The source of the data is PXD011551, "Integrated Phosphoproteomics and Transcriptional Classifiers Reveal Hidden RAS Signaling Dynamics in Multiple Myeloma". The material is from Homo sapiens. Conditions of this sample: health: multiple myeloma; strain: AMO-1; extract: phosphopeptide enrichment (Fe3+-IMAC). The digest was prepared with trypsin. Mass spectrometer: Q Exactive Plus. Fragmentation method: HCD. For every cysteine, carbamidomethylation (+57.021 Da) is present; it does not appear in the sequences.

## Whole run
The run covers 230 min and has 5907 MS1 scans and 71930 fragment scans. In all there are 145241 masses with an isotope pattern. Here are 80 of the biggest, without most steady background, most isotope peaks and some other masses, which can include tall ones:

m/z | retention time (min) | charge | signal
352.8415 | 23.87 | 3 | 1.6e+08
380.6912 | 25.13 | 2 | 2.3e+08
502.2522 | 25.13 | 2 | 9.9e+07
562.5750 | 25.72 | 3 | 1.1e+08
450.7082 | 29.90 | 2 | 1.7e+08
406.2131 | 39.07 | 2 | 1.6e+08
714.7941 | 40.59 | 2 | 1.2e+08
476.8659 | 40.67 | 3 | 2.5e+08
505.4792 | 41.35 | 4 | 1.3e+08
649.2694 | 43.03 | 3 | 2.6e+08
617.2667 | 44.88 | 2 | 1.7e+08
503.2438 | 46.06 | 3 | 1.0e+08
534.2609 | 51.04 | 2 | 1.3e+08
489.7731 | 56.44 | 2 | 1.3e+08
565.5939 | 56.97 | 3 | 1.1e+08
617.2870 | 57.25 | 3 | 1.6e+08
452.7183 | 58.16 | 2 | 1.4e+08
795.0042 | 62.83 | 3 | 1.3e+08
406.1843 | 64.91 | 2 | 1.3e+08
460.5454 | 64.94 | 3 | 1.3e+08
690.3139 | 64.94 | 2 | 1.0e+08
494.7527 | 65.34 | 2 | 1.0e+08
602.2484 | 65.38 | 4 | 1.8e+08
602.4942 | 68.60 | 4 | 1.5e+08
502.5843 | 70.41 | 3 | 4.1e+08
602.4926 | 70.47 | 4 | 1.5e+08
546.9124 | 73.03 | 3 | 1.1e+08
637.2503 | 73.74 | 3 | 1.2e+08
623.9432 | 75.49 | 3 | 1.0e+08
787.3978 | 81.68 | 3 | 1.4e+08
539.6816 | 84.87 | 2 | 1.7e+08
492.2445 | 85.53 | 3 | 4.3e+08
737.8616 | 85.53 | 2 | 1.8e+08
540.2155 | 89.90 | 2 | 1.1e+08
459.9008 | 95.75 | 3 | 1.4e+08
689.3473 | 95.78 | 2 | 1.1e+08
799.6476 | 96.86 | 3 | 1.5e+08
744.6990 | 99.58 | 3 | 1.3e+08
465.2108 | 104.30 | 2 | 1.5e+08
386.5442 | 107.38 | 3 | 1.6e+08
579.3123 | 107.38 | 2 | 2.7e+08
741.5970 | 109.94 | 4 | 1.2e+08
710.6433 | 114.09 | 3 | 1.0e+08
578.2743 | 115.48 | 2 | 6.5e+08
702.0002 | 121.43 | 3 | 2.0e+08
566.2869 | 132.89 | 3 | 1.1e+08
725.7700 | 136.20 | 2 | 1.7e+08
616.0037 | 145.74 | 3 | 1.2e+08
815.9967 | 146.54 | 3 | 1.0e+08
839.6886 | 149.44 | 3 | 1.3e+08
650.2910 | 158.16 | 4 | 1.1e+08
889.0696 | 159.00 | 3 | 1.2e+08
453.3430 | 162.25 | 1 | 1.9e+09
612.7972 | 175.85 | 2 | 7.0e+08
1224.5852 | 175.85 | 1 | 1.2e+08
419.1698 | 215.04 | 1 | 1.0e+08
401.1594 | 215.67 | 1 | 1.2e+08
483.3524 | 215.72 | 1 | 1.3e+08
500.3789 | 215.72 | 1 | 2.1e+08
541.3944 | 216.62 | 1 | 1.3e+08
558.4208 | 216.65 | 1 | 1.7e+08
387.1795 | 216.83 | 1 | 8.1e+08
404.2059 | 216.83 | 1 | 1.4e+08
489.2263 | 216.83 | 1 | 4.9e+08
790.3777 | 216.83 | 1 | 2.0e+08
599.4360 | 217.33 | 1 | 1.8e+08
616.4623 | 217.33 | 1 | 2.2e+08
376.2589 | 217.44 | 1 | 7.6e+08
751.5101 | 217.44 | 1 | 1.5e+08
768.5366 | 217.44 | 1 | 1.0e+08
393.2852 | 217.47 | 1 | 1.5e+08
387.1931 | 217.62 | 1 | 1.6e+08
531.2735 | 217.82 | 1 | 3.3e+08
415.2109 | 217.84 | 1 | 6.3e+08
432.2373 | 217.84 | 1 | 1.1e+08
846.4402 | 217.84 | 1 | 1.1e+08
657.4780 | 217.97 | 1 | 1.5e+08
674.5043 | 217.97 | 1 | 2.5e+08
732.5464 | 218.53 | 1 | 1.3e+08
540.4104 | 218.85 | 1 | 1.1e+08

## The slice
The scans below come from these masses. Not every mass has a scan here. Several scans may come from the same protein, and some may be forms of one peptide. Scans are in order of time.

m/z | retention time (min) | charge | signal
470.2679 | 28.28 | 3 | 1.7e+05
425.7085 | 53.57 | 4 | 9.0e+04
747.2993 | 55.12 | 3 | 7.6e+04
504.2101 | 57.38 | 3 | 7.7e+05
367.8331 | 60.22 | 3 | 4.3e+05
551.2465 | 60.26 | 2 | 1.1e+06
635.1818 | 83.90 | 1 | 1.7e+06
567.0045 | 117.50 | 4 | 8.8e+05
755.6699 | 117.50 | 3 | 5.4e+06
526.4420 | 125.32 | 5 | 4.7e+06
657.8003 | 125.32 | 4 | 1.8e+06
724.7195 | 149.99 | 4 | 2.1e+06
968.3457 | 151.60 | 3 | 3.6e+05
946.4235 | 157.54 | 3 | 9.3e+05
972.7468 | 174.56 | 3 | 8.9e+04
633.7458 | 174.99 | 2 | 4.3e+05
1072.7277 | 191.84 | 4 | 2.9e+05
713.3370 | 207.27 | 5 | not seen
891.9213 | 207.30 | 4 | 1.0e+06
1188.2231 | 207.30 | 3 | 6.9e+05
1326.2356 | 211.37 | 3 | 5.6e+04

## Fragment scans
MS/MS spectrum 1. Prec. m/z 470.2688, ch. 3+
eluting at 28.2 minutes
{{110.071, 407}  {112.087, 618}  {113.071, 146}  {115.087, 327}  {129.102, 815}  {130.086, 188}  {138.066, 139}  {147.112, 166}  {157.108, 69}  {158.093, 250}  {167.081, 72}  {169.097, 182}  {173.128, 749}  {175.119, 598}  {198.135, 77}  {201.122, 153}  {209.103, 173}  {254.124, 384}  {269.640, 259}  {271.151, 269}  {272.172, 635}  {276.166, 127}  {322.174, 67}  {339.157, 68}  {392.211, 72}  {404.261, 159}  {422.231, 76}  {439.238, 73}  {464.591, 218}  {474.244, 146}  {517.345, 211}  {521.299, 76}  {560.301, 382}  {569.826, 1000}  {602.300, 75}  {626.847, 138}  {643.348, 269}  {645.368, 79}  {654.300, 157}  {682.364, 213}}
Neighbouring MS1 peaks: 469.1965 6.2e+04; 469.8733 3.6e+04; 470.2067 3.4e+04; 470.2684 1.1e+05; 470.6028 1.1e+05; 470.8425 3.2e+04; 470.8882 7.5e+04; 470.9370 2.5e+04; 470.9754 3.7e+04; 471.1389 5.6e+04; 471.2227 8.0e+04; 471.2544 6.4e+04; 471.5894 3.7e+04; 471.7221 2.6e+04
Fragment matches: y1 +R (175.119), y2 +T (276.166), y4 +FH (560.301), y10++ (626.847), y1-H2O (157.108), y1-NH3 (158.093), prec-NH3+++ (464.591), immonium H (110.071), immonium R-NH3 (112.087)
Best candidate: RPTQLRPFHTR - 0.70

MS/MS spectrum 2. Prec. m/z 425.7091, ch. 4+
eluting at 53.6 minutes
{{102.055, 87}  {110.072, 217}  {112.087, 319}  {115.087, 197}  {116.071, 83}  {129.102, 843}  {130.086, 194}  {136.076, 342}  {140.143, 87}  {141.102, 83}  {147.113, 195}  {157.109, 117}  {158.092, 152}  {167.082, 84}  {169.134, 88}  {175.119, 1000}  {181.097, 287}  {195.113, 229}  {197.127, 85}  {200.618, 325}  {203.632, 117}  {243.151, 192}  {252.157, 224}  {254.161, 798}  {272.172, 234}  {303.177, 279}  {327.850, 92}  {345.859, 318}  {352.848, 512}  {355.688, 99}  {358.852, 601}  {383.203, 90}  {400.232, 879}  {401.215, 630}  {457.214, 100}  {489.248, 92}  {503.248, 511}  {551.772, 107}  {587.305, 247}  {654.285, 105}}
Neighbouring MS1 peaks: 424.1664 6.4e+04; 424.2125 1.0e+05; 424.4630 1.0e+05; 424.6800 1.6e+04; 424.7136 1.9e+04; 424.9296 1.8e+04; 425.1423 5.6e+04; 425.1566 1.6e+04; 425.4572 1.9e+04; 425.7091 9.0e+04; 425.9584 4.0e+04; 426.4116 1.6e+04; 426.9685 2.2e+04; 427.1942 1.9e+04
Fragment matches: y1 +R (175.119), y3 +AG (303.177), y4 +P (400.232), y4++ (200.618), b5 (457.214), b7++ +PR (355.688), y1-H2O (157.109), y1-NH3 (158.092), y4-NH3 (383.203), b10-H3PO4++ (503.248), b11-H3PO4++ (551.772), immonium E (102.055), immonium R-NH3 (112.087)
Best candidate: RDAGGPRPES[Phospho]PVPAGR at M+1 - 0.90

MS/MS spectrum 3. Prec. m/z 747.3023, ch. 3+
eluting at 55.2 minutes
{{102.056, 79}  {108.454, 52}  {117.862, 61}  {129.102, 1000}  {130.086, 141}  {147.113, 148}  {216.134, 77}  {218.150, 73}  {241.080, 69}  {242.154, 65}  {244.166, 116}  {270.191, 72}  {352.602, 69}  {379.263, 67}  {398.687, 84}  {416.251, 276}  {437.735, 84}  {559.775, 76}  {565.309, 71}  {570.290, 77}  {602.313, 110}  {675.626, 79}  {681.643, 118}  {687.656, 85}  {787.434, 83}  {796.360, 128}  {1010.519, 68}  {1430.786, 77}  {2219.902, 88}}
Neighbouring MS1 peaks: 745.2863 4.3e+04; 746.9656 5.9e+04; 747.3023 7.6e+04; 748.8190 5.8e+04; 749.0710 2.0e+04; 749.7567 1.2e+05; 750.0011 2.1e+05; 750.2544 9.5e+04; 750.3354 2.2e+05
Fragment matches: y1 +K (147.113), y2 +A (218.150), y4 +PT (416.251), y6 +GE (602.313), y8 +GK (787.434), y9++ +S (437.735), y11++ +ED (559.775), b2 +RL (270.191), y1-H2O (129.102), y1-NH3 (130.086), immonium E (102.056)
Best candidate: RLS[Phospho]GSS[Phospho]EDEEDSGKGEPTAK at M+1 - 0.25 or RLS[Phospho]GS[Phospho]SEDEEDSGKGEPTAK at M+1 - 0.25 or RLSGS[Phospho]S[Phospho]EDEEDSGKGEPTAK at M+1 - 0.20 or RLSGSS[Phospho]EDEEDS[Phospho]GKGEPTAK at M+1 - 0.05

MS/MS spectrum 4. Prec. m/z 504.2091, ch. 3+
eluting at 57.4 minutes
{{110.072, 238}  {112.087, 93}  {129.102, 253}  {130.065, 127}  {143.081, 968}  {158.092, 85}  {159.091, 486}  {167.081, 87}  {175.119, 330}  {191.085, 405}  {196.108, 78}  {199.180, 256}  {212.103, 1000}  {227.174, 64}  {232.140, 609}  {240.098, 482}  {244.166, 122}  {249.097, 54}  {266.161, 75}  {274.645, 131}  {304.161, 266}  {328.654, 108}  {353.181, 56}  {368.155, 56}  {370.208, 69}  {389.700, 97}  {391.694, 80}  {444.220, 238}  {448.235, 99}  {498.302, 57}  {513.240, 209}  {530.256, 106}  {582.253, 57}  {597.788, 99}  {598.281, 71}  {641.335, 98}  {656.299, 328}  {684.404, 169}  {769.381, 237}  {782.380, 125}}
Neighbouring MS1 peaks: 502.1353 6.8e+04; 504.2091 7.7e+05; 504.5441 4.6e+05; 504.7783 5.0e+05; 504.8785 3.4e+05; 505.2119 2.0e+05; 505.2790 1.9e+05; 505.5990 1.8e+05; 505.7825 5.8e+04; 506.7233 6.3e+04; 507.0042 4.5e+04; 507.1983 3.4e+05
Fragment matches: y1 +R (175.119), y2 +G (232.140), y4 +PD (444.220), y1-NH3 (158.092), y5-H3PO4 (513.240), y6-H3PO4 (641.335), y7-H3PO4++ (389.700), y10-H3PO4++ (597.788), a2 (191.085), internal-TEH (368.155), immonium H (110.072), immonium R-NH3 (112.087), immonium W (159.091)
Best candidate: SMWTEHKS[Phospho]PDGR - 0.99

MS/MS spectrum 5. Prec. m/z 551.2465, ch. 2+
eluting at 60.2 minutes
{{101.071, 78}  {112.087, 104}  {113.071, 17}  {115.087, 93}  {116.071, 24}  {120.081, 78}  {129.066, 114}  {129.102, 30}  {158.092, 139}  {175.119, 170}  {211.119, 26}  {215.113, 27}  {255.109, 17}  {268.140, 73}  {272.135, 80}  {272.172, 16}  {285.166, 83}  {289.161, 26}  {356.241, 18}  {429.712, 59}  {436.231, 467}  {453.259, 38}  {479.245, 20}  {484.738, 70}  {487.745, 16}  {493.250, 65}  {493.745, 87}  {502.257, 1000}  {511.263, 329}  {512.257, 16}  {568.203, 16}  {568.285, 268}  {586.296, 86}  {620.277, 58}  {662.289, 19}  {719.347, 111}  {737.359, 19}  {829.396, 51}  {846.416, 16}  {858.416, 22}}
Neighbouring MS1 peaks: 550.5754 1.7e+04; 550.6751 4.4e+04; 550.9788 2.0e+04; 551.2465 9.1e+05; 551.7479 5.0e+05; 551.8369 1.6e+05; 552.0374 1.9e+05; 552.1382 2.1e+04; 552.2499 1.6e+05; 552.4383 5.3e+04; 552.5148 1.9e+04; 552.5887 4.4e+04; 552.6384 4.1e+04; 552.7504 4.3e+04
Fragment matches: y1 +R (175.119), y3 +GG (289.161), y4 +F (436.231), b2 +GA (129.066), b3 +R (285.166), y1-NH3 (158.092), y2-NH3 (215.113), y3-NH3 (272.135), y6-H3PO4 (620.277), y7-H3PO4 (719.347), b3-NH3 (268.140), b5-H3PO4 (453.259), b6-H3PO4 (568.285), b9-H3PO4 (829.396), a2 (101.071), prec-H3PO4++ (502.257), immonium R-NH3 (112.087), immonium F (120.081)
Best candidate: GARVS[Phospho]DFGGR - 0.99

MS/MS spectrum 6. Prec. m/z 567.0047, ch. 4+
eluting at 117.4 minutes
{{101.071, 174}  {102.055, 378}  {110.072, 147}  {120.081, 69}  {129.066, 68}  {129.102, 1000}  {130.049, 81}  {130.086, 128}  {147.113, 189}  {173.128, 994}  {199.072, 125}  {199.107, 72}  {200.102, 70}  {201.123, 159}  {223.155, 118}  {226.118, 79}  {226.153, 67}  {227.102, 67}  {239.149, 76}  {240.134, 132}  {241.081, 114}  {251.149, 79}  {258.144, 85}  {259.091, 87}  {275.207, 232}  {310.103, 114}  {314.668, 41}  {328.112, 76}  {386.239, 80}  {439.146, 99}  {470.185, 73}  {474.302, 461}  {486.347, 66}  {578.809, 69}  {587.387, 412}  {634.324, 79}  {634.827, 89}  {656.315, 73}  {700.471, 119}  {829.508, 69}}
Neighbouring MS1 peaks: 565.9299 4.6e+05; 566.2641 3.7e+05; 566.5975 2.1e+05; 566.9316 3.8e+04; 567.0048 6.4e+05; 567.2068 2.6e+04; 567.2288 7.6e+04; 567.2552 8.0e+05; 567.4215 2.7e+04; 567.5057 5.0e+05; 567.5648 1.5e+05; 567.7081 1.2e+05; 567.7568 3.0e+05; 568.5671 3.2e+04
Fragment matches: y1 +K (147.113), y2 +K (275.207), y4 +AQ (474.302), y5 +L (587.387), y6 +I (700.471), y7 +E (829.508), b2 +SL (201.123), y1-H2O (129.102), y1-NH3 (130.086), y3-NH3 (386.239), y10-H3PO4++ (578.809), a2 (173.128), internal-AQ (200.102), internal-KE-H2O (240.134), internal-EE-H2O (241.081), internal-KE (258.144), internal-EE (259.091), immonium Q (101.071), immonium E (102.055)
Best candidate: SLKES[Phospho]EQES[Phospho]EEEILAQKK - 0.95

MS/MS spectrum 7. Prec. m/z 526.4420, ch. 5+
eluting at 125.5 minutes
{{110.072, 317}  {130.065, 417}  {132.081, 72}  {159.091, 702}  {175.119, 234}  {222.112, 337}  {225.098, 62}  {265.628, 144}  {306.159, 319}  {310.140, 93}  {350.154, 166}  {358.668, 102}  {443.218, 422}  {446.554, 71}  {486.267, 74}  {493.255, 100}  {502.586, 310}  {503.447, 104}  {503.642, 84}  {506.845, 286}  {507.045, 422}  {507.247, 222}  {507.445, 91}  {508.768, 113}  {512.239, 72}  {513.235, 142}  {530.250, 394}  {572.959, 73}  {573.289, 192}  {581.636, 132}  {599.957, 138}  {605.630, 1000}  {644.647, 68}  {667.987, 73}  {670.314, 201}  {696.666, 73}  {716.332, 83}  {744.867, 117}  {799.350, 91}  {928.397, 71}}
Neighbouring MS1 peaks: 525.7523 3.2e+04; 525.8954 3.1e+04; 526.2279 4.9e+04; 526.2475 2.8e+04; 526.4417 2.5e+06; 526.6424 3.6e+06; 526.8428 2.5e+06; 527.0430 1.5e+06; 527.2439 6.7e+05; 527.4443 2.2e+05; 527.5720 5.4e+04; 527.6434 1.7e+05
Fragment matches: y1 +R (175.119), y2 +M (306.159), y3 +H (443.218), y3++ (222.112), y4 +S (530.250), y4++ (265.628), y5 +W (716.332), y5++ (358.668), y7+++ +PD (310.140), y8++ +P (513.235), b4 (486.267), y4-H2O (512.239), y5-NH3++ (350.154), b6-H3PO4 (670.314), b7-H3PO4 (799.350), prec-H3PO4^5 (506.845), internal-SH (225.098), immonium H (110.072), immonium W (159.091), prec-H3PO4^5 M+1 (507.045), prec-H3PO4^5 M+2 (507.247), prec-H3PO4^5 M+3 (507.445)
Best candidate: RTLDS[Phospho]DEERPRPAPPDWSHMR - 0.95

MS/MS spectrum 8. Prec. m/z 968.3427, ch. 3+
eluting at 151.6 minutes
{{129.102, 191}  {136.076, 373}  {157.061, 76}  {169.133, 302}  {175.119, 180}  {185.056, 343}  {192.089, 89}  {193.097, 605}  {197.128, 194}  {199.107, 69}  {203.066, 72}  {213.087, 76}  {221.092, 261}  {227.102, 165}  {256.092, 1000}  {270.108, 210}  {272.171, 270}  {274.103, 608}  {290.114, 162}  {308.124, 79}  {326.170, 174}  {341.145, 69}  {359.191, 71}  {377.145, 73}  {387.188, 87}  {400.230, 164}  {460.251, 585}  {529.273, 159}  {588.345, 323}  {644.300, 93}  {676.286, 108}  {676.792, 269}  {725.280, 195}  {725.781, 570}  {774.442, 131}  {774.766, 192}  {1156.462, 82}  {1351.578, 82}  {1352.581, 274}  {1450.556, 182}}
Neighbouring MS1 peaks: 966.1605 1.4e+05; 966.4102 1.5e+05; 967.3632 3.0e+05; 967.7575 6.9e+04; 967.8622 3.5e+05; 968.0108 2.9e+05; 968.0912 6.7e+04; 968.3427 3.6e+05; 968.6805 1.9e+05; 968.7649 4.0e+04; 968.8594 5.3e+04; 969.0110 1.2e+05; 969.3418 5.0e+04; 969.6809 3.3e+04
Fragment matches: none made
Best candidate: not identified

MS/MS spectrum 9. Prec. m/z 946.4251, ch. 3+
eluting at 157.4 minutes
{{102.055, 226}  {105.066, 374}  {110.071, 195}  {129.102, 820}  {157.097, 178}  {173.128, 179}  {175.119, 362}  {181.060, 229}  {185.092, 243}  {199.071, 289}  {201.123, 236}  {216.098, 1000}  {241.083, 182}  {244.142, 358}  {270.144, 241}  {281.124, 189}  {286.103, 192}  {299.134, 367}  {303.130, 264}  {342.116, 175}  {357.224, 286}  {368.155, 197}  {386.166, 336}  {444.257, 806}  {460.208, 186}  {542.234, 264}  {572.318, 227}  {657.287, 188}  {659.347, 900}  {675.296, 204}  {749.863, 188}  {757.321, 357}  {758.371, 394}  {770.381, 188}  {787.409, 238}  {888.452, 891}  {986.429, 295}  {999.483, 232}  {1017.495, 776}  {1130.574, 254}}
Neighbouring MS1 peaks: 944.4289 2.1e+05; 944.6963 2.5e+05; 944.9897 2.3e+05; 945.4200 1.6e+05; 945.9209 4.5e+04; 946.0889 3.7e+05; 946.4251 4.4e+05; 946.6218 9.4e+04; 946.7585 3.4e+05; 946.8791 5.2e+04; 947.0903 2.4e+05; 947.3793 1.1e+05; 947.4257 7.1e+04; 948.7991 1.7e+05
Fragment matches: y1 +R (175.119), y2 +S[Phospho] (342.116), y4 +SL (542.234), y6 +SQ (757.321), y8 +TQ (986.429), b2 +SQ (216.098), b3 +S (303.130), b7 (675.296), y2-H3PO4 (244.142), y3-H3PO4 (357.224), y4-H3PO4 (444.257), y5-H3PO4 (572.318), y6-H3PO4 (659.347), y7-H3PO4 (787.409), y8-H3PO4 (888.452), y9-H3PO4 (1017.495), y10-H3PO4 (1130.574), y14-H3PO4++ (758.371), b2-NH3 (199.071), b3-NH3 (286.103), b7-H2O (657.287), internal-GV-CO (129.102), internal-GV (157.097), internal-SL-CO (173.128), internal-SP (185.092), internal-SL (201.123), internal-PSN-H2O (281.124), internal-PSN (299.134), internal-SPSN (386.166), immonium E (102.055)
Best candidate: SQSSEGVSSLSSSPSNSLETQSQSLS[Phospho]R at M+1 - 0.98

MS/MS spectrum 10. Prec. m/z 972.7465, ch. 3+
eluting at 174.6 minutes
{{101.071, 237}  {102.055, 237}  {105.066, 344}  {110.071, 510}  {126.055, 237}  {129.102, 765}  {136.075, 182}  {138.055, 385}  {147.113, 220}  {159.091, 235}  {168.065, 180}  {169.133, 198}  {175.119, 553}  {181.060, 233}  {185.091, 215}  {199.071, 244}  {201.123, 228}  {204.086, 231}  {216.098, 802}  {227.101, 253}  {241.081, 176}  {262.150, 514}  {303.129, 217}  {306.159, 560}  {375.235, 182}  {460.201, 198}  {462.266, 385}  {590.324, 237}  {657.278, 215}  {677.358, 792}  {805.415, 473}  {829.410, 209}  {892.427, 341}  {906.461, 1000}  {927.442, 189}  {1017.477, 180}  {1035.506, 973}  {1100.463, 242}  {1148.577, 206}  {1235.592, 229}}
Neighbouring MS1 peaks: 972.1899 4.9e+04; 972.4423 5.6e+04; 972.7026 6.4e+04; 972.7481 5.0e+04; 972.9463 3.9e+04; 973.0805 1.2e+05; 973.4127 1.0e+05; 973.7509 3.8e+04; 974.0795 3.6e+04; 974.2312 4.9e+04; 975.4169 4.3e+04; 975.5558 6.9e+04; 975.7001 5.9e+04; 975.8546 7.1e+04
Fragment matches: y1 +R (175.119), y2 +S (262.150), y3 +L (375.235), y4 +S (462.266), y5 +Q (590.324), y6 +S (677.358), y7 +Q (805.415), y8 +T (906.461), y9 +E (1035.506), b2 +SQ (216.098), b3 +S (303.129), b2-NH3 (199.071), b7-H3PO4 (657.278), internal-PS (185.091), internal-SL (201.123), immonium Q (101.071), immonium E (102.055)
Best candidate: SQSS[Phospho]EGVSSLSSS[Phospho]PSNSLETQSQSLSR - 0.10 or SQSSEGVSSLSSS[Phospho]PS[Phospho]NSLETQSQSLSR - 0.05 or SQSSEGVSSLSS[Phospho]S[Phospho]PSNSLETQSQSLSR - 0.05 or SQSSEGVSSLSSS[Phospho]PSNS[Phospho]LETQSQSLSR - 0.05

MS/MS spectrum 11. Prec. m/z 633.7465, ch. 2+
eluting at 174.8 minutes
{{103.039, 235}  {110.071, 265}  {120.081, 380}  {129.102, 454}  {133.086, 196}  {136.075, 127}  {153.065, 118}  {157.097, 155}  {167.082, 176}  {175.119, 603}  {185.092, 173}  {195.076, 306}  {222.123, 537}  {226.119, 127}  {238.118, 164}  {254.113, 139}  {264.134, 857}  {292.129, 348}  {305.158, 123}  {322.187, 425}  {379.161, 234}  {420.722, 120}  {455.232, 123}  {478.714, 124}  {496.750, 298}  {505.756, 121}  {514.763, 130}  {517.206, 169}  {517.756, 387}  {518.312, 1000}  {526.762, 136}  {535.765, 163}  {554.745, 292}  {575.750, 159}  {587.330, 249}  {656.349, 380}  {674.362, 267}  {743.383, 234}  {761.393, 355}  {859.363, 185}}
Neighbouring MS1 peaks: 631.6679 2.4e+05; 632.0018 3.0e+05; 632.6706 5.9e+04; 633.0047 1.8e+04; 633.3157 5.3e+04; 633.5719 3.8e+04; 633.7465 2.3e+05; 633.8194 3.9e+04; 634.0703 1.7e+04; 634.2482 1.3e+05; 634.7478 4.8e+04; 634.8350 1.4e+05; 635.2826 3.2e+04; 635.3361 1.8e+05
Fragment matches: y1 +R (175.119), y2 +F (322.187), y4 +PV (518.312), y7 +SSS[Phospho] (859.363), y8++ +P (478.714), y2-NH3 (305.158), y5-H3PO4 (587.330), y6-H3PO4 (674.362), y7-H3PO4 (761.393), immonium F (120.081)
Best candidate: [Acetyl]-TS[Phospho]PSSS[Phospho]PVFR - 0.85 or [Acetyl]-T[Phospho]SPSSS[Phospho]PVFR - 0.10

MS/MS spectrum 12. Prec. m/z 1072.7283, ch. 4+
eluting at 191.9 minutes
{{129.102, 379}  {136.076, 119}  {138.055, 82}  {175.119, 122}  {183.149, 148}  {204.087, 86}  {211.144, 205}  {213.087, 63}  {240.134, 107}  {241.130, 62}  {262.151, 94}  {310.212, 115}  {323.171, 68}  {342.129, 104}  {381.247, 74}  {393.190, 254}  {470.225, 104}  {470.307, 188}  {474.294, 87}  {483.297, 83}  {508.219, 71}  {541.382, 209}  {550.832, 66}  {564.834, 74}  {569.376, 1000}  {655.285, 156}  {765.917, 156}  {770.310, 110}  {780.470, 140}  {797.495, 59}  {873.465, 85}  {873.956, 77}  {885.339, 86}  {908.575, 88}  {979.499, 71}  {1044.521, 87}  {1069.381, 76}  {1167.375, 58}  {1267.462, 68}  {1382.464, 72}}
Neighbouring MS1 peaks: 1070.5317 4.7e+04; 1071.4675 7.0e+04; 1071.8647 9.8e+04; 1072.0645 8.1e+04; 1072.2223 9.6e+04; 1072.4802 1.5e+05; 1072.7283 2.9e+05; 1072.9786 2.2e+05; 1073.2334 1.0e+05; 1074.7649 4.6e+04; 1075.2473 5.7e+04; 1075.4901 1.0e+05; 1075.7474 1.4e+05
Fragment matches: y1 +R (175.119), y2 +S (262.151), y3 +M (393.190), y4 +D (508.219), y5 +F (655.285), y6 +D (770.310), y7 +D (885.339), y9 +S[Phospho]D (1167.375), b4 (470.307), b5 +V (569.376), b7 +PN (780.470), b8 +K (908.575), b9++ +G (483.297), b10++ +Y (564.834), b14++ (765.917), b16++ +QS (873.465), b18++ +PD (979.499), y9-H3PO4 (1069.381), b2-NH3 (241.130), b9-H2O++ (474.294), a5 (541.382), internal-PL-CO (183.149), internal-PL (211.144), internal-PD (213.087), internal-PLV (310.212), internal-PDE (342.129), internal-PLVA (381.247), internal-PDEK (470.225), immonium Y (136.076)
Best candidate: TRLVVPNKGYSSLDQSPDEKPLVALDT[Phospho]DS[Phospho]DDDFDMSR at M+2 - 0.55 or TRLVVPNKGYSSLDQS[Phospho]PDEKPLVALDTDS[Phospho]DDDFDMSR at M+2 - 0.30

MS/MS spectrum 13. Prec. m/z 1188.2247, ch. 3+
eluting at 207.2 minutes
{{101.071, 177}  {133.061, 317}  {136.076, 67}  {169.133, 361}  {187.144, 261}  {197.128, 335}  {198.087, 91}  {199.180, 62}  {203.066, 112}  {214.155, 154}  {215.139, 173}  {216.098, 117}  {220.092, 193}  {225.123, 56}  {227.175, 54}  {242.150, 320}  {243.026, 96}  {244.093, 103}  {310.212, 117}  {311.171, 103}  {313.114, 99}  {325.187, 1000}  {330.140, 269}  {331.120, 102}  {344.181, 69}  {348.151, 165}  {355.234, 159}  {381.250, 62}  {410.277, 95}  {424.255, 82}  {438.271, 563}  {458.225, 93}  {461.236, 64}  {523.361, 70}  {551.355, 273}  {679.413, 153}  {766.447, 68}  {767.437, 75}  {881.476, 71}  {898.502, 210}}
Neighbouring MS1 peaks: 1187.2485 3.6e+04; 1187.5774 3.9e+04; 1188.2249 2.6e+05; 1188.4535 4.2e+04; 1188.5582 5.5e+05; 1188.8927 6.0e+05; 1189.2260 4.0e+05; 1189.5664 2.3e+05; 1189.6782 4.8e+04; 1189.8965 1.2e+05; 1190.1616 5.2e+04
Fragment matches: y1 +N (133.061), y2 +S (220.092), y3 +Q (348.151), y4 +L (461.236), y8 (898.502), b2 +TL (215.139), b3 +E (344.181), b4 +N (458.225), b7 +PVL (767.437), y2-NH3 (203.066), y3-H2O (330.140), y8-NH3 (881.476), b2-H2O (197.128), a2 (187.144), internal-GAS-H2O (198.087), internal-GAS (216.098), internal-DGA (244.093), internal-PVL (310.212), internal-NPV (311.171), internal-PVQ (325.187), internal-QLL (355.234), internal-PVLA (381.250), internal-NPVL (424.255), internal-PVQL (438.271), internal-PVQLL (551.355), internal-PVQLLQ (679.413), immonium Q (101.071), immonium Y (136.076)
Best candidate: TLENPVLAS[Phospho]PPKEDEDGASEENYVPVQLLQSN - 0.80 or TLENPVLASPPKEDEDGAS[Phospho]EENYVPVQLLQSN - 0.10

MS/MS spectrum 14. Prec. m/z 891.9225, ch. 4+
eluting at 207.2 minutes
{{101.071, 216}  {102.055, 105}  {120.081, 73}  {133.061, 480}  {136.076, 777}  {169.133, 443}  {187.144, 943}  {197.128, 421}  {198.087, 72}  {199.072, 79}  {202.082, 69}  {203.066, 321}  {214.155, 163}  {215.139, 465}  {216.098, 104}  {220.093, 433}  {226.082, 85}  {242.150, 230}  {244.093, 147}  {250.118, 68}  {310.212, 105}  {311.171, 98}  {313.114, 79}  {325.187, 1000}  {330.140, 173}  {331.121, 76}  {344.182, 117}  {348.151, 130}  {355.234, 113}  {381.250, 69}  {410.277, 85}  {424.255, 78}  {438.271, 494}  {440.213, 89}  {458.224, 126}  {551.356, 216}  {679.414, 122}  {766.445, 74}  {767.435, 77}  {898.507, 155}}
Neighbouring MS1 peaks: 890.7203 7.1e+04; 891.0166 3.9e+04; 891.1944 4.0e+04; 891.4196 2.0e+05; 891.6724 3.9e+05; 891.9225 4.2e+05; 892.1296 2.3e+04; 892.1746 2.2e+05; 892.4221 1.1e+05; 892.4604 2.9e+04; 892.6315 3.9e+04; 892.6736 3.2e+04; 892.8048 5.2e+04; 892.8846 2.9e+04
Fragment matches: y1 +N (133.061), y2 +S (220.093), y3 +Q (348.151), y8 (898.507), b2 +TL (215.139), b3 +E (344.182), b4 +N (458.224), b7 +PVL (767.435), y2-H2O (202.082), y2-NH3 (203.066), y3-H2O (330.140), y3-NH3 (331.121), b2-H2O (197.128), b4-H2O (440.213), a2 (187.144), internal-QS-H2O (198.087), internal-QL-CO (214.155), internal-QS (216.098), internal-EN-H2O (226.082), internal-QL (242.150), internal-EN (244.093), internal-PVL (310.212), internal-NPV (311.171), internal-PVQ (325.187), internal-QLL (355.234), internal-PVLA (381.250), internal-NPVL (424.255), internal-PVQL (438.271), internal-PVQLL (551.356), internal-PVQLLQ (679.414), immonium Q (101.071), immonium E (102.055), immonium Y (136.076)
Best candidate: TLENPVLAS[Phospho]PPKEDEDGASEENYVPVQLLQSN at M+2 - 0.80 or TLENPVLASPPKEDEDGAS[Phospho]EENYVPVQLLQSN at M+2 - 0.05

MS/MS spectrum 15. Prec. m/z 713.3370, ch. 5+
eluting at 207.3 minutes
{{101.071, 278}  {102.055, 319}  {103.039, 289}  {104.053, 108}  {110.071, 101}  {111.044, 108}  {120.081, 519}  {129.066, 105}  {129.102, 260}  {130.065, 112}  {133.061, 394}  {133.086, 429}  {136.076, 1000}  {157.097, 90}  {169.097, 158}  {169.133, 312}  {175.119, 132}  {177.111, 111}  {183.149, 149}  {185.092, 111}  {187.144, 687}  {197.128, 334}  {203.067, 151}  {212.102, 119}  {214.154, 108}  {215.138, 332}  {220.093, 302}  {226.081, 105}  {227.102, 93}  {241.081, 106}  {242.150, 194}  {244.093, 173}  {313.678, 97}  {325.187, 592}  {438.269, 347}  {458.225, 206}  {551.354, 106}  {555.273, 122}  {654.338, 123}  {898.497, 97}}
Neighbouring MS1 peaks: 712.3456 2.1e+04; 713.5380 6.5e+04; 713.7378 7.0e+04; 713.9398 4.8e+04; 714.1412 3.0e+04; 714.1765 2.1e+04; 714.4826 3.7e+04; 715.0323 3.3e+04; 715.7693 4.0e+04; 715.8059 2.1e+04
Fragment matches: y1 +N (133.061), y2 +S (220.093), y8 (898.497), b2 +TL (215.138), b4 +EN (458.225), b5 +P (555.273), b6 +V (654.338), y2-NH3 (203.067), b2-H2O (197.128), a2 (187.144), internal-DGA (244.093), internal-PVQ (325.187), internal-PVQL (438.269), internal-PVQLL (551.354), immonium Q (101.071), immonium E (102.055), immonium Y (136.076)
Best candidate: TLENPVLAS[Phospho]PPKEDEDGASEENYVPVQLLQSN - 0.55

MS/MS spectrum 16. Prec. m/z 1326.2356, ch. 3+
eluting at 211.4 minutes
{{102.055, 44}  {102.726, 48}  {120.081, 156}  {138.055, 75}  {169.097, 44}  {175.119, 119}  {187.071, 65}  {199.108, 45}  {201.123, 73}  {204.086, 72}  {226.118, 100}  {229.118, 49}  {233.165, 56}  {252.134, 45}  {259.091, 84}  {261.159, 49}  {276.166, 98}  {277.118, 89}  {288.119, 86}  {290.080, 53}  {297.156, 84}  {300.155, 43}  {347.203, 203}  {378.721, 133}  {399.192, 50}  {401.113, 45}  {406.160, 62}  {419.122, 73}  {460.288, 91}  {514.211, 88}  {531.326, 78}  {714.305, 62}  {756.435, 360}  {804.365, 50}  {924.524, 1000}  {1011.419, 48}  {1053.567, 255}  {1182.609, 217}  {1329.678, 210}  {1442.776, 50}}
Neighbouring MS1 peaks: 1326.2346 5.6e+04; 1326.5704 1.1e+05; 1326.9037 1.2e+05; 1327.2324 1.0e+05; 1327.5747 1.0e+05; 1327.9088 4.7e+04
Fragment matches: y1 +R (175.119), y2 +T (276.166), y3 +A (347.203), y4 +L (460.288), y5 +A (531.326), y7 +PQ (756.435), y7++ (378.721), y9 +PA (924.524), y10 +E (1053.567), y11 +E (1182.609), y12 +F (1329.678), b2 +DL (229.118), b10-H3PO4 (1011.419), a2 (201.123), internal-PA (169.097), internal-DA (187.071), internal-PT (199.108), internal-PQ (226.118), internal-LF-CO (233.165), internal-EE (259.091), internal-LF (261.159), internal-FE (277.118), internal-ETG (288.119), internal-EC (290.080), internal-APQ (297.156), internal-GEL (300.155), internal-EEC-H2O (401.113), internal-FEE (406.160), internal-EEC (419.122), internal-PTAED (514.211), immonium E (102.055), immonium F (120.081)
Best candidate: DLS[Phospho]PTAEDAELSDFEECEETGELFEEPAPQALATR - 0.70 or DLSPT[Phospho]AEDAELSDFEECEETGELFEEPAPQALATR - 0.10

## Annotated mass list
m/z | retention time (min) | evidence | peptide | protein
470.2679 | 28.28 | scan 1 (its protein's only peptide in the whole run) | RPTQLRPFHTR (uncertain) | KIF26B, if the peptide is right (rests on one peptide)
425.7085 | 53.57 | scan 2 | RDAGGPRPES[Phospho]PVPAGR at M+1 | PTDSS2
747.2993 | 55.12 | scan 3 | RLS[Phospho]GSS[Phospho]EDEEDSGKGEPTAK at M+1 (only a guess) | HIRIP3, if the peptide is right
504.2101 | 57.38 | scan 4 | SMWTEHKS[Phospho]PDGR | PRPF40A
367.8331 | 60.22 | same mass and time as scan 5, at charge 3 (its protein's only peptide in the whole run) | GARVS[Phospho]DFGGR | RPA1 (rests on one peptide)
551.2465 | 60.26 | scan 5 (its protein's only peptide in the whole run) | GARVS[Phospho]DFGGR | RPA1 (rests on one peptide)
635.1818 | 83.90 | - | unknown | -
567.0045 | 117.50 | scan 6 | SLKES[Phospho]EQES[Phospho]EEEILAQKK | HIRIP3
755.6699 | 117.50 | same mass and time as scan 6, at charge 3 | SLKES[Phospho]EQES[Phospho]EEEILAQKK | HIRIP3
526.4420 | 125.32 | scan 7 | RTLDS[Phospho]DEERPRPAPPDWSHMR | HIRIP3
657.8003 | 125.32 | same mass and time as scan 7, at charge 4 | RTLDS[Phospho]DEERPRPAPPDWSHMR | HIRIP3
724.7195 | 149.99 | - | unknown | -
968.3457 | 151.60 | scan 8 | unknown | -
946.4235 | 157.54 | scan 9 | SQSSEGVSSLSSSPSNSLETQSQSLS[Phospho]R at M+1 | UBE4B
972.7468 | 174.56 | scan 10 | SQSS[Phospho]EGVSSLSSS[Phospho]PSNSLETQSQSLSR (only a guess) | UBE4B, if the peptide is right
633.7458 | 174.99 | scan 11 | [Acetyl]-TS[Phospho]PSSS[Phospho]PVFR (site uncertain) | TRPV2
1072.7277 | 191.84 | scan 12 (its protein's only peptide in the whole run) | TRLVVPNKGYSSLDQSPDEKPLVALDT[Phospho]DS[Phospho]DDDFDMSR at M+2 (site uncertain) | FAM219A (rests on one peptide)
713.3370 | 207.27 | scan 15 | TLENPVLAS[Phospho]PPKEDEDGASEENYVPVQLLQSN (uncertain) | TRPV2, if the peptide is right
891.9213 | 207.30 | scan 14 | TLENPVLAS[Phospho]PPKEDEDGASEENYVPVQLLQSN at M+2 (site uncertain) | TRPV2
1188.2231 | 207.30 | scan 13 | TLENPVLAS[Phospho]PPKEDEDGASEENYVPVQLLQSN (site uncertain) | TRPV2
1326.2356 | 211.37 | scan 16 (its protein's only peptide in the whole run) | DLS[Phospho]PTAEDAELSDFEECEETGELFEEPAPQALATR (site uncertain) | FCHSD1 (rests on one peptide)

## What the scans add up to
- Scans 6 and 7: 2 peptides of HIRA-interacting protein 3 (HIRIP3, Q9BW71). These scans cover residues 219-236 and 526-546 of its 556 residues. Scan 3 may belong here too.
- Scans 11, 13 and 14: 2 peptides of Transient receptor potential cation channel subfamily V member 2 (TRPV2, Q9Y5S1). These scans cover residues 2-11 and 733-764 of its 764 residues. Scan 15 may belong here too.